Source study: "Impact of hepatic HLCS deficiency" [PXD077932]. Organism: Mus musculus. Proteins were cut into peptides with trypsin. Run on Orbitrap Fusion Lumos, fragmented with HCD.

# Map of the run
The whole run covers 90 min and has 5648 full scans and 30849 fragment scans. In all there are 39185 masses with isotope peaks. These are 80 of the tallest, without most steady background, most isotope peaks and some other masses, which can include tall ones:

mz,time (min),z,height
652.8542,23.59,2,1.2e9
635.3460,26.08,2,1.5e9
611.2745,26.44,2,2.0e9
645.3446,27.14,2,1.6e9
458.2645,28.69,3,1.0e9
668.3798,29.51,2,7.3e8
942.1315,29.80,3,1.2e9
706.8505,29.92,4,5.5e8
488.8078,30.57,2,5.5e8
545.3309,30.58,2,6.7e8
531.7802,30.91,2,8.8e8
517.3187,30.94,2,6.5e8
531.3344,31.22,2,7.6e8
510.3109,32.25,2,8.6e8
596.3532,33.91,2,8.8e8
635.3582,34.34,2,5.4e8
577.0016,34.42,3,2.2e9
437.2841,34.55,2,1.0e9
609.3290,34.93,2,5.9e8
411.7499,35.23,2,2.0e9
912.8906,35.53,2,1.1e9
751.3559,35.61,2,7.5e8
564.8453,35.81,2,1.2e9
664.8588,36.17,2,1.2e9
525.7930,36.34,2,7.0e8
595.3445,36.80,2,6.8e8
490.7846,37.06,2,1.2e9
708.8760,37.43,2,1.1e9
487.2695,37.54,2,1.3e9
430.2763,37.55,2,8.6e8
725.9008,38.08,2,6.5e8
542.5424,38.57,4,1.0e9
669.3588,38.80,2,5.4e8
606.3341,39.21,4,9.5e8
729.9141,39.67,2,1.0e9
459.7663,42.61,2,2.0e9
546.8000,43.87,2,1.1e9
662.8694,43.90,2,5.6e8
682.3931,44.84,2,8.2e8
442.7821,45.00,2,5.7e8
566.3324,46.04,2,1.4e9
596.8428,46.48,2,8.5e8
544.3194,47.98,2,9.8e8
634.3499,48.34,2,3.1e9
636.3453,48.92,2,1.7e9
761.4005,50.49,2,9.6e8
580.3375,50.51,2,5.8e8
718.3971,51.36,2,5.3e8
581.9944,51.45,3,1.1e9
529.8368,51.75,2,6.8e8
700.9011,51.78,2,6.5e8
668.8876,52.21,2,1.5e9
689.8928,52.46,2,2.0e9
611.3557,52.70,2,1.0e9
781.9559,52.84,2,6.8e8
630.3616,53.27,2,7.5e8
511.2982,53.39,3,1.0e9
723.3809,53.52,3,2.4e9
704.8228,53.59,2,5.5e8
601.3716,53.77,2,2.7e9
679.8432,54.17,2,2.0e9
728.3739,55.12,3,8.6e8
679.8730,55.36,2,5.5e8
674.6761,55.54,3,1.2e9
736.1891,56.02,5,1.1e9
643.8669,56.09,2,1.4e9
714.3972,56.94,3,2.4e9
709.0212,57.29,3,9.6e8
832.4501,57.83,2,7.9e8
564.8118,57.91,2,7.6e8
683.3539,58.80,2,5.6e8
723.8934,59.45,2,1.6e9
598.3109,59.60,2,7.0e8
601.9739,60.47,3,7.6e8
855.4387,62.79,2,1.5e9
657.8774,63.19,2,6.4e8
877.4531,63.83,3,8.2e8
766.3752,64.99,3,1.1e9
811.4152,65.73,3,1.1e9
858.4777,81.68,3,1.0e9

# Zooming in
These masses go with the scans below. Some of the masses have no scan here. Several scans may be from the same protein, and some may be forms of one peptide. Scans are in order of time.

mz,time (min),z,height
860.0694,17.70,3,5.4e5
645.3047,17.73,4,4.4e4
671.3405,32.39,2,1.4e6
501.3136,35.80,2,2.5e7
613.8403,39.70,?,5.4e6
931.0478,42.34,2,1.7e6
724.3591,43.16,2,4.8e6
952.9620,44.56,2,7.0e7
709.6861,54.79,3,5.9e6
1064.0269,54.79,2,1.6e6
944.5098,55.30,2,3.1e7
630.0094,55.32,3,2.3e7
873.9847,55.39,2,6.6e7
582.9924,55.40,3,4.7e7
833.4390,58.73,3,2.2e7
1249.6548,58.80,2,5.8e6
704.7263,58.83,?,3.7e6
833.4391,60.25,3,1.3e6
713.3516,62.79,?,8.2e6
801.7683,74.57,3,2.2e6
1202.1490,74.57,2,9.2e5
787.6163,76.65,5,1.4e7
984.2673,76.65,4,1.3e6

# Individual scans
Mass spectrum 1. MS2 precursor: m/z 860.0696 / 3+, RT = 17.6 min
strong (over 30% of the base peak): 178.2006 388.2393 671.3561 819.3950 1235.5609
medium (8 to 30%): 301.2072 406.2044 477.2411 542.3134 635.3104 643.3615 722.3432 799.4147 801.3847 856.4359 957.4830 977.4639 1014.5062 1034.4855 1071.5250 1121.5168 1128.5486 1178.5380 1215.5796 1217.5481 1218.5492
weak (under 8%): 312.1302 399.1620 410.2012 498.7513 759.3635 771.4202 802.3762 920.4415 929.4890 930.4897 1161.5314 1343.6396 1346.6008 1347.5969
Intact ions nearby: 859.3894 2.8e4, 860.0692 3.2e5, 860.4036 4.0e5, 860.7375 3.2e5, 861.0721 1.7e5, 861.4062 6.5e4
Peak labels: y9 at 819.3950, b5 at 671.3561, y15 at 1235.5609, b2 at 388.2393, y12 at 1034.4855, b6 at 799.4147, b8 at 957.4830, y14 at 1178.5380, b7 at 856.4359, y4 at 406.2044, y8 at 722.3432, y13 at 1121.5168, a5 at 643.3615, b9 at 1014.5062, b4 at 542.3134, y7 at 635.3104, b10 at 1071.5250, y5 at 477.2411, b11 at 1128.5486, b12 at 1215.5796, y15-H2O+i at 1218.5492, y11 at 977.4639, b1 at 301.2072, y9-H2O at 801.3847, y15-H2O at 1217.5481, a6 at 771.4202, y9-NH3 at 802.3762, b13 at 1343.6396, y10 at 920.4415, y16-NH3+i at 1347.5969, a8 at 929.4890, y9²⁺ at 410.2012, y16-NH3 at 1346.6008
Top candidate: [TMT6plex]-ASPGEQGTGGGSQGGSGGTPSGTAGSSR
Match confidence: confident
Other candidates: n/a

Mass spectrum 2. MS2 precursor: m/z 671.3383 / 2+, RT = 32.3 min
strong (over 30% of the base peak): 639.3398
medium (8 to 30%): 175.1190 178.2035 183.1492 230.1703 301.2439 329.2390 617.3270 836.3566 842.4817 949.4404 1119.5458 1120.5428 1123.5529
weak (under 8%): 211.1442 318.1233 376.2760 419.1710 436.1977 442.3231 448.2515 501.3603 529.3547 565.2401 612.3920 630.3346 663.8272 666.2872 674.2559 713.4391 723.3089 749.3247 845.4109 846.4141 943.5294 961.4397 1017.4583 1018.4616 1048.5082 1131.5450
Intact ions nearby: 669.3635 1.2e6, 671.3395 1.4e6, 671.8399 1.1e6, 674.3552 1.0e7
Peak labels: parent-CH4SO²⁺ at 639.3398, whole tag at 230.1703, y8-CH4SO at 949.4404, a1 at 301.2439, b1 at 329.2390, b6-CH4SO at 842.4817, y1 at 175.1190, y7-CH4SO at 836.3566, y4 at 565.2401, y2-NH3 at 318.1233, b2 at 442.3231, y3 at 436.1977, b3 at 529.3547, a3 at 501.3603, b7-CH4SO at 943.5294, b5-CH4SO at 713.4391, y6-CH4SO at 749.3247, b4-CH4SO at 612.3920, y5 at 666.2872, y3-NH3 at 419.1710
Top candidate: [TMT6plex]-VLSM[Oxidation]TETC[Carbamidomethyl]R
Match confidence: confident
Other candidates: n/a

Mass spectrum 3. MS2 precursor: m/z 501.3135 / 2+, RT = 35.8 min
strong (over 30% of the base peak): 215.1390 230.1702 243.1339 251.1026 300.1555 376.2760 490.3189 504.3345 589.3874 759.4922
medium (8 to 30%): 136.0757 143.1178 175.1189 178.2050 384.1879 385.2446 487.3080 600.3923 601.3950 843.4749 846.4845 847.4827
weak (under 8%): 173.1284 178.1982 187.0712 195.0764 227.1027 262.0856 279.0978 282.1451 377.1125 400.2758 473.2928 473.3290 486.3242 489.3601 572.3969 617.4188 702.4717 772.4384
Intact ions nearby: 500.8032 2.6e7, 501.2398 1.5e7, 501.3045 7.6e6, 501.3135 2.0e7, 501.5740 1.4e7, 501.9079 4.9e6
Peak labels: y3 at 589.3874, y2 at 490.3189, y1 at 376.2760, b3 at 300.1555, whole tag at 230.1702, b2 at 243.1339, y5 at 759.4922, a2 at 215.1390, y2-NH3 at 473.2928, y4 at 702.4717, EG internal at 187.0712, b3-H2O at 282.1451
Top candidate: LEGIVNK[TMT6plex]
Match confidence: confident
Other candidates: n/a

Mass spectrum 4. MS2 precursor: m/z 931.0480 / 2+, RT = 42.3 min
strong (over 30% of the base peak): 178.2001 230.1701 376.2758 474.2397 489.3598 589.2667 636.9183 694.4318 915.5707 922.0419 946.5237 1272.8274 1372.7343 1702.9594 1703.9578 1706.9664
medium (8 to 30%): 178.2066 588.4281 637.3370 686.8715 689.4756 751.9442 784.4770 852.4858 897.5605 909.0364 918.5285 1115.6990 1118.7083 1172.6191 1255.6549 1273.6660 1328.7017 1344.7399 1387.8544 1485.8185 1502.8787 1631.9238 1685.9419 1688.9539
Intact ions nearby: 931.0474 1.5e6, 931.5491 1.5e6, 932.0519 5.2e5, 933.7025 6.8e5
Peak labels: y7²⁺ at 636.9183, whole tag at 230.1701, y6 at 915.5707, b3 at 589.2667, y1 at 376.2758, b4 at 946.5237, y7 at 1272.8274, y2 at 489.3598, y8²⁺ at 694.4318, b2 at 474.2397, parent-H2O²⁺ at 922.0419, b8 at 1372.7343, b9 at 1485.8185, y4 at 689.4756, a4 at 918.5285, b7 at 1273.6660, y8 at 1387.8544, b6 at 1172.6191, b7²⁺ at 637.3370, b7-H2O at 1255.6549, b8²⁺ at 686.8715, a8 at 1344.7399, y3 at 588.4281, y9²⁺ at 751.9442, y6-H2O at 897.5605, y9 at 1502.8787
Top candidate: [TMT6plex]-EDDK[TMT6plex]PETVIK[TMT6plex]
Match confidence: confident
Other candidates: n/a

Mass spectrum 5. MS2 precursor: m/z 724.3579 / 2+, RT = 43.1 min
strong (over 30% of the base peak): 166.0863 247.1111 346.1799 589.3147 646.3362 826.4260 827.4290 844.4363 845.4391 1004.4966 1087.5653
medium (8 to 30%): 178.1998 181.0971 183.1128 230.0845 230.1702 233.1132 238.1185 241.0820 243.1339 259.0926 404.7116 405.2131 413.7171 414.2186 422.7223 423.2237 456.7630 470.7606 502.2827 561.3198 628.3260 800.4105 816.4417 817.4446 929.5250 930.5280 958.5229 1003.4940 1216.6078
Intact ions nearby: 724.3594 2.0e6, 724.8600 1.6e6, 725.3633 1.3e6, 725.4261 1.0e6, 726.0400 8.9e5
Peak labels: b6 at 646.3362, b8 at 844.4363, b8-H2O at 826.4260, b5 at 589.3147, a8 at 816.4417, whole tag at 230.1702, b4 at 502.2827, b6-H2O at 628.3260, y2 at 233.1132, a5 at 561.3198
Top candidate: [TMT6plex]-GASGSGPTIEEVD
Match confidence: probable
Other candidates: n/a

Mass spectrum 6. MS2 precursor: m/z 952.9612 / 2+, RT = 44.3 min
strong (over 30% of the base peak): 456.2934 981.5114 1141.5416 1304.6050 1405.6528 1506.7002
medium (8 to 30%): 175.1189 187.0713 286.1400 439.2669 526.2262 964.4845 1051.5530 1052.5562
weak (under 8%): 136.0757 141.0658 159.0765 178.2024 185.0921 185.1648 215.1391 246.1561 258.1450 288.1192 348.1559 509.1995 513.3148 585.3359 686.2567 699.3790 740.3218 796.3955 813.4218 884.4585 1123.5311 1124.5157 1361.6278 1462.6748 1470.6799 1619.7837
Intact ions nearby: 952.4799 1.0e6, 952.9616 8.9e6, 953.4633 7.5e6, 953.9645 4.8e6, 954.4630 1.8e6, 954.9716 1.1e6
Peak labels: none made
Top candidate: no confident match

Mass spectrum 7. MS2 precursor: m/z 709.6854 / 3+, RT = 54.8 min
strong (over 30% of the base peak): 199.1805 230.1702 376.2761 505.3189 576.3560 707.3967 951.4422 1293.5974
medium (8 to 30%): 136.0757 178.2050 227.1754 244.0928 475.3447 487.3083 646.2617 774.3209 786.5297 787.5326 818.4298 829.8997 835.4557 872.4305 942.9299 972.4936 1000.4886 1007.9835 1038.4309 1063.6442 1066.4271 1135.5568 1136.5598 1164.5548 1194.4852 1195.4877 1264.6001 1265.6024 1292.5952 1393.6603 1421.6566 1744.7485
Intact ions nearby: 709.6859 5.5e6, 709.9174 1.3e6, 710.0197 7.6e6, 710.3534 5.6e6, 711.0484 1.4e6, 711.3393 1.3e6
Peak labels: y3 at 576.3560, y1 at 376.2761, y2 at 505.3189, y4 at 707.3967, a2 at 199.1805, whole tag at 230.1702, imm Y at 136.0757, b10 at 1292.5952, b8 at 1000.4886, b2 at 227.1754, y5 at 835.4557, a10 at 1264.6001, y5-NH3 at 818.4298, b7 at 872.4305, a8 at 972.4936, NE internal at 244.0928, y2-H2O at 487.3083
Top candidate: ILNEMRDQYEQMAEK[TMT6plex]
Match confidence: confident
Other candidates: n/a

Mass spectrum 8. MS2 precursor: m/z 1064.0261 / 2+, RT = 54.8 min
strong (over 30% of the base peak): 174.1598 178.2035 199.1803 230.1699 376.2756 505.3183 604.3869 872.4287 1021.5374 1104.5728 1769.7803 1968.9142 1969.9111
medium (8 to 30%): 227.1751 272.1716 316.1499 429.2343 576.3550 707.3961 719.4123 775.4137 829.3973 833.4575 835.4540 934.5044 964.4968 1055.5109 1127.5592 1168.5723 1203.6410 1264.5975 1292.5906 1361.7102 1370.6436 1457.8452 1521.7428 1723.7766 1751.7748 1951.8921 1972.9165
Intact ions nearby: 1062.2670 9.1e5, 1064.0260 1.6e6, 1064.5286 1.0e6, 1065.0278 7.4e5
The same neutral mass as scan 7, at another charge and at about the same time. The peaks in common include scan 7's b2, b7, b10, y1, y2, y3, y4 and y5.
Peak labels: y1 at 376.2756, whole tag at 230.1699, y2 at 505.3183, b7 at 872.4287, a2 at 199.1803, y3 at 576.3550, b14 at 1751.7748, y7 at 1127.5592, y11²⁺ at 829.3973, y6 at 964.4968, b2 at 227.1751, a14 at 1723.7766, b10 at 1292.5906, y4 at 707.3961, y5 at 835.4540, a10 at 1264.5975, parent-NH3²⁺ at 1055.5109, y9 at 1370.6436
Top candidate: ILNEMRDQYEQMAEK[TMT6plex]
Match confidence: confident
Other candidates: n/a

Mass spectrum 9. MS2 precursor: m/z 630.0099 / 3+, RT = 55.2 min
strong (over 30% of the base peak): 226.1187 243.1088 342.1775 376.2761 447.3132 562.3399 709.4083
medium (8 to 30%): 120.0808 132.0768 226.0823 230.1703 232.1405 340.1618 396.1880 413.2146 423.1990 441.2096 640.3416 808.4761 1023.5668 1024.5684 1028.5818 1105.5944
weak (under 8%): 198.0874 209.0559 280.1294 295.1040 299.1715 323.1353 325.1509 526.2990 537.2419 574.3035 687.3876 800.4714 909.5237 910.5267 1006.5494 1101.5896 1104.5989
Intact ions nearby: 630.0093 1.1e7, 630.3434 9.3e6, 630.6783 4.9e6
Peak labels: y4 at 709.4083, y2 at 447.3132, b2 at 243.1088, y3 at 562.3399, b3 at 342.1775, y1 at 376.2761, PQ internal at 226.1187, whole tag at 230.1703, b2-NH3 at 226.0823, b4 at 413.2146, imm F at 120.0808, NPQ internal at 340.1618, y5 at 808.4761, y7+i at 1024.5684, PQNT internal at 441.2096, b4-NH3 at 396.1880, y7 at 1023.5668, b6 at 640.3416, b3-NH3 at 325.1509, b5 at 526.2990, y7-NH3 at 1006.5494, QVA internal at 299.1715, y6 at 909.5237
Top candidate: NQVALNPQNTVFDAK[TMT6plex]
Match confidence: confident
Other candidates: n/a

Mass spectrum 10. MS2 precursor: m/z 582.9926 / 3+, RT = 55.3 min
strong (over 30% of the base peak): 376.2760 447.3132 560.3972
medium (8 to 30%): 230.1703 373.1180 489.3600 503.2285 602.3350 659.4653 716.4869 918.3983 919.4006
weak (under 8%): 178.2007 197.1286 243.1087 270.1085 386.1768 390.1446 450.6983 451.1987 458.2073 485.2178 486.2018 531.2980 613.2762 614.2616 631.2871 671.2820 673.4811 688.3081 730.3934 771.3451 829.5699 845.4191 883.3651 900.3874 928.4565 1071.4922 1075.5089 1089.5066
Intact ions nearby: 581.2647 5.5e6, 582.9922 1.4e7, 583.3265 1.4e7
Peak labels: y2 at 447.3132, y3 at 560.3972, y1 at 376.2760, y5 at 716.4869, b3-NH3 at 373.1180, whole tag at 230.1703, b4 at 503.2285, b8 at 918.3983, y4 at 659.4653, b8-H2O at 900.3874, b3 at 390.1446, b5 at 631.2871, b7-H2O at 771.3451, b5-H2O at 613.2762, b5-NH3 at 614.2616, b4-NH3 at 486.2018, b2 at 243.1087, b6-NH3 at 671.2820, b6 at 688.3081, b4-H2O at 485.2178, y6 at 829.5699
Top candidate: QNM[Oxidation]LQGTEIGVLAK[TMT6plex]
Match confidence: confident
Other candidates: n/a

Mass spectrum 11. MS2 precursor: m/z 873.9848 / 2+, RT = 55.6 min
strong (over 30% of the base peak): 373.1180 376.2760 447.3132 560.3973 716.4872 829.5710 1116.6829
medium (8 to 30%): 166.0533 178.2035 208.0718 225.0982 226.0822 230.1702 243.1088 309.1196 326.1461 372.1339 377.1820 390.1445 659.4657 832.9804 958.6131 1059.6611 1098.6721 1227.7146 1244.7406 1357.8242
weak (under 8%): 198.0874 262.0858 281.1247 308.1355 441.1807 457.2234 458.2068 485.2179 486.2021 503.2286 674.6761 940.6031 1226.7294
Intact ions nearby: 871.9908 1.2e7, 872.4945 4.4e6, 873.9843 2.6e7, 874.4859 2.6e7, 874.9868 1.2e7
Same neutral mass as scan 10, at another charge and at about the same time. Shared peaks include scan 10's b3, b4, y1, y2, y3, y4, y5 and y6.
Peak labels: y5 at 716.4872, b3-NH3 at 373.1180, y9 at 1116.6829, y3 at 560.3973, y2 at 447.3132, y1 at 376.2760, y6 at 829.5710, y7 at 958.6131, b3 at 390.1445, whole tag at 230.1702, b2 at 243.1088, y4 at 659.4657, y10 at 1244.7406, y8 at 1059.6611, y10-NH3 at 1227.7146, b3-H2O at 372.1339, b2-H2O at 225.0982, y9-H2O at 1098.6721, b3-CH4SO at 326.1461, y11 at 1357.8242, b2-NH3 at 226.0822, NM[Oxidation] internal at 262.0858, y7-H2O at 940.6031, b4-NH3 at 486.2021, y10-H2O at 1226.7294, b4 at 503.2286, b4-H2O at 485.2179
Top candidate: QNM[Oxidation]LQGTEIGVLAK[TMT6plex]
Match confidence: confident
Other candidates: n/a

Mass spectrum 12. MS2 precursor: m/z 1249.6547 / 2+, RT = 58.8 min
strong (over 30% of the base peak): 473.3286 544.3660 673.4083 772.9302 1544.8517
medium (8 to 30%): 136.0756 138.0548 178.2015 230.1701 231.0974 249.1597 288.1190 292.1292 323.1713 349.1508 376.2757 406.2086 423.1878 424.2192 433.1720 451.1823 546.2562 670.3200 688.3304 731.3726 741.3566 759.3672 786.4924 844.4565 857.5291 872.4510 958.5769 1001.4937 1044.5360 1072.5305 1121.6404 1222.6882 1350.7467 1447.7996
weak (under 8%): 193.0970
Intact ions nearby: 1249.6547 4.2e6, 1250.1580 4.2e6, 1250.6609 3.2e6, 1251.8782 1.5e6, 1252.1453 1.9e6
Peak labels: y2 at 473.3286, y13 at 1544.8517, y3 at 544.3660, y13²⁺ at 772.9302, y4 at 673.4083, imm Y at 136.0756, y1 at 376.2757, y5 at 786.4924, y6 at 857.5291, y12 at 1447.7996, y7 at 958.5769, whole tag at 230.1701, PPGA internal at 323.1713, TEG internal at 288.1190, GYQ internal at 349.1508, YQ internal at 292.1292, PPGAT internal at 424.2192, y11 at 1350.7467, y8 at 1121.6404, y9 at 1222.6882, a2 at 249.1597, TE internal at 231.0974, b5-H2O at 546.2562, YTEG internal at 451.1823
Top candidate: LYTEGYQVPPGATYTAIEAPK[TMT6plex]
Match confidence: confident
Other candidates: n/a

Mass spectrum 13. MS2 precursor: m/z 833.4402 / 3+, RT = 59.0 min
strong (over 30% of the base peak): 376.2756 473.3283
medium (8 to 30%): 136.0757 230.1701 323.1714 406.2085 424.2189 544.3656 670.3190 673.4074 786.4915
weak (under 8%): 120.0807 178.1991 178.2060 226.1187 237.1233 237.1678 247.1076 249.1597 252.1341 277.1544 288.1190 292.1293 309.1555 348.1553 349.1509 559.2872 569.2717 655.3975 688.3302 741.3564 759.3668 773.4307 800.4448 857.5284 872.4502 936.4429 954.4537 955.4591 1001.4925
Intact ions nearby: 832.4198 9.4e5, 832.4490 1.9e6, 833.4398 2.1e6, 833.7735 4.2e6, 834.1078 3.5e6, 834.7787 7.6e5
Same neutral mass as scan 12, at another charge and at about the same time. Shared peaks include that scan's y1, y2, y3, y4, y5 and y6.
Peak labels: y2 at 473.3283, y1 at 376.2756, y3 at 544.3656, imm Y at 136.0757, y4 at 673.4074, whole tag at 230.1701, PPGA internal at 323.1714, y5 at 786.4915, PPGAT internal at 424.2189, y4-H2O at 655.3975, a2 at 249.1597, GYQ internal at 349.1509, TEG internal at 288.1190, y6 at 857.5284, b8+i at 955.4591, b8 at 954.4537, PGA internal at 226.1187, PPG internal at 252.1341, b8-H2O at 936.4429, y2²⁺ at 237.1678, YQ internal at 292.1293, b2 at 277.1544
Top candidate: LYTEGYQVPPGATYTAIEAPK[TMT6plex]
Match confidence: probable
Other candidates: n/a

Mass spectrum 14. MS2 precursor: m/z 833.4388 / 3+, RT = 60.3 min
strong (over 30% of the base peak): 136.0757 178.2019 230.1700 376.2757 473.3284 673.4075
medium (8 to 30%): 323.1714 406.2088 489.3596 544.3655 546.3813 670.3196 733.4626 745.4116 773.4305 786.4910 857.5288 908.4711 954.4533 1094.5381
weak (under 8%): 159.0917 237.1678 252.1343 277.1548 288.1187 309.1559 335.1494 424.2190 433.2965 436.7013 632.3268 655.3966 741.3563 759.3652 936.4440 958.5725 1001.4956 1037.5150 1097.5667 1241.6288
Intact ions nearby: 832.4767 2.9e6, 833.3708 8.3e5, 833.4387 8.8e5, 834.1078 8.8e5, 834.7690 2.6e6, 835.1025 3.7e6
Same neutral mass as scan 12, in a different charge state, but 2 min later. The peaks in common include scan 12's y1, y2, y3, y4, y5, y6 and y7.
Peak labels: y2 at 473.3284, y1 at 376.2757, imm Y at 136.0757, whole tag at 230.1700, y4 at 673.4075, y3 at 544.3655, y5 at 786.4910, PPGA internal at 323.1714, b8 at 954.4533, y6 at 857.5288, PPGAT internal at 424.2190, TEG internal at 288.1187, y2²⁺ at 237.1678, y4-H2O at 655.3966, PPG internal at 252.1343, b8-H2O at 936.4440, b2 at 277.1548, y7 at 958.5725
Top candidate: LYTEGYQVPPGATYTAIEAPK[TMT6plex]
Match confidence: probable
Other candidates: n/a

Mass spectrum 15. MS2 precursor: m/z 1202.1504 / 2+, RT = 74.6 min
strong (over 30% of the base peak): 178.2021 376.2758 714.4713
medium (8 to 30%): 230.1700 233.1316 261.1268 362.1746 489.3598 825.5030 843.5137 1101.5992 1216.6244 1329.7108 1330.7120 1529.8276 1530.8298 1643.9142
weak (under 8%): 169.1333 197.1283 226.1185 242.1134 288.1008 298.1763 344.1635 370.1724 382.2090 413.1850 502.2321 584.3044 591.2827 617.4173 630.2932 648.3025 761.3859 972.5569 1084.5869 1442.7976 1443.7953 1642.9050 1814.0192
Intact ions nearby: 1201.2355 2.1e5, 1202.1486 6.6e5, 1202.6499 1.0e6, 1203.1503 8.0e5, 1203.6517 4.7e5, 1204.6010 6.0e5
Peak labels: y4 at 714.4713, y1 at 376.2758, a2 at 233.1316, y2 at 489.3598, b2 at 261.1268, y5 at 843.5137, y11+i at 1530.8298, whole tag at 230.1700, y8 at 1216.6244, b3 at 362.1746, y9+i at 1330.7120, y11 at 1529.8276, y7 at 1101.5992, y9 at 1329.7108, y5-H2O at 825.5030, y6 at 972.5569, b7 at 648.3025, y10+i at 1443.7953, b7-H2O at 630.2932, b2-CH4SO at 197.1283, b3-CH4SO at 298.1763, b3-H2O at 344.1635, b6 at 591.2827, b7-CH4SO at 584.3044, y12 at 1642.9050, b5-H2O at 502.2321, y10 at 1442.7976, y3 at 617.4173, b8 at 761.3859, PQ internal at 226.1185
Top candidate: M[Oxidation]ITSAAGIISLLDEEEPQLK[TMT6plex]
Match confidence: confident
Other candidates: n/a

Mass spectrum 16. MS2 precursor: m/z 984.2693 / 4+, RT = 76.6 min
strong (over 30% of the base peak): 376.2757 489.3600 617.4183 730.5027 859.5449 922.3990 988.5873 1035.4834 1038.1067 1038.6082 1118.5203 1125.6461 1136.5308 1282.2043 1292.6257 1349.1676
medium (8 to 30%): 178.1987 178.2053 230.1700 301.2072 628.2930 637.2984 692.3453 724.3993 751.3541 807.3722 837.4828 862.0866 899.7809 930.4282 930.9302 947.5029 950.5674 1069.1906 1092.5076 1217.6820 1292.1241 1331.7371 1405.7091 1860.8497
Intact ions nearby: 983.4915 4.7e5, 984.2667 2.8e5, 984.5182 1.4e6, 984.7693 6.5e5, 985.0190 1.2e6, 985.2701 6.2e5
Peak labels: b6 at 922.3990, y15²⁺+i at 1038.6082, b8 at 1136.5308, y15²⁺ at 1038.1067, y1 at 376.2757, b21²⁺+i at 1292.6257, y6 at 988.5873, y5 at 859.5449, b8-H2O at 1118.5203, y2 at 489.3600, y3 at 617.4183, y4 at 730.5027, b7 at 1035.4834, y7 at 1125.6461, whole tag at 230.1700, b5 at 807.3722, b9²⁺ at 637.2984, b4 at 692.3453, b15²⁺+i at 930.9302, b21²⁺ at 1292.1241, PIRDIE internal at 724.3993, b15²⁺ at 930.4282, b9-H2O²⁺ at 628.2930, b11²⁺ at 751.3541, b1 at 301.2072
Top candidate: [TMT6plex]-AFEDDDITHVEGSVDPIRDIEIIHEELQLK[TMT6plex]
Match confidence: confident
Other candidates: n/a

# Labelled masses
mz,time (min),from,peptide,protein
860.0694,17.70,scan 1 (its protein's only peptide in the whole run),[TMT6plex]-ASPGEQGTGGGSQGGSGGTPSGTAGSSR,Snrk (rests on one peptide)
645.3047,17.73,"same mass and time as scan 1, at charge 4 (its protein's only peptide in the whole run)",[TMT6plex]-ASPGEQGTGGGSQGGSGGTPSGTAGSSR,Snrk (rests on one peptide)
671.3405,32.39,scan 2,[TMT6plex]-VLSM[Oxidation]TETC[Carbamidomethyl]R,Psmd1
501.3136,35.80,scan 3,LEGIVNK[TMT6plex],Psmd1
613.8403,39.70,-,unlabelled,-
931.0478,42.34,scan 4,[TMT6plex]-EDDK[TMT6plex]PETVIK[TMT6plex],Ak3
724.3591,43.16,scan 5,[TMT6plex]-GASGSGPTIEEVD,Hspa1a (or a close relative)
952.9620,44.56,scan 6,unlabelled,-
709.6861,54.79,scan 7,ILNEMRDQYEQMAEK[TMT6plex],"KRT16 of Homo sapiens (or a close relative), a contaminant"
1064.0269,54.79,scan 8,ILNEMRDQYEQMAEK[TMT6plex],"KRT16 of Homo sapiens (or a close relative), a contaminant"
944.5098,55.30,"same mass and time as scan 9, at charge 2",NQVALNPQNTVFDAK[TMT6plex],Hspa1a (or a close relative)
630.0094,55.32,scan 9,NQVALNPQNTVFDAK[TMT6plex],Hspa1a (or a close relative)
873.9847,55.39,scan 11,QNM[Oxidation]LQGTEIGVLAK[TMT6plex],Ak3
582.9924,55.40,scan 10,QNM[Oxidation]LQGTEIGVLAK[TMT6plex],Ak3
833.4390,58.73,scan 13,LYTEGYQVPPGATYTAIEAPK[TMT6plex],Ndufs2
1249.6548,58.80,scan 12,LYTEGYQVPPGATYTAIEAPK[TMT6plex],Ndufs2
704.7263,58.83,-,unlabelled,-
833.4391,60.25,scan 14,LYTEGYQVPPGATYTAIEAPK[TMT6plex],Ndufs2
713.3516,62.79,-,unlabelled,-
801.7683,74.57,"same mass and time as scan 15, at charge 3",M[Oxidation]ITSAAGIISLLDEEEPQLK[TMT6plex],Psmd1
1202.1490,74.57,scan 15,M[Oxidation]ITSAAGIISLLDEEEPQLK[TMT6plex],Psmd1
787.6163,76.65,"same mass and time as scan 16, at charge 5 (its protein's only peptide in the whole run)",[TMT6plex]-AFEDDDITHVEGSVDPIRDIEIIHEELQLK[TMT6plex],Ola1 (rests on one peptide)
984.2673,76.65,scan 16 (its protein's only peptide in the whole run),[TMT6plex]-AFEDDDITHVEGSVDPIRDIEIIHEELQLK[TMT6plex],Ola1 (rests on one peptide)

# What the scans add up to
- Scans 2, 3 and 15: 3 peptides of 26S proteasome non-ATPase regulatory subunit 1 (Psmd1, Q3TXS7). These scans cover residues 1-20, 130-136 and 891-899 of its 953 residues.
- Scans 4, 10 and 11: 2 peptides of GTP:AMP phosphotransferase AK3, mitochondrial (Ak3, Q9WTP7). These scans cover residues 44-57 and 162-171 of its 227 residues.
- Scans 5 and 9: 2 peptides of Heat shock 70 kDa protein 1A (Hspa1a, Q61696). These scans cover residues 57-71 and 629-641 of its 641 residues. Each could also come from a close relative.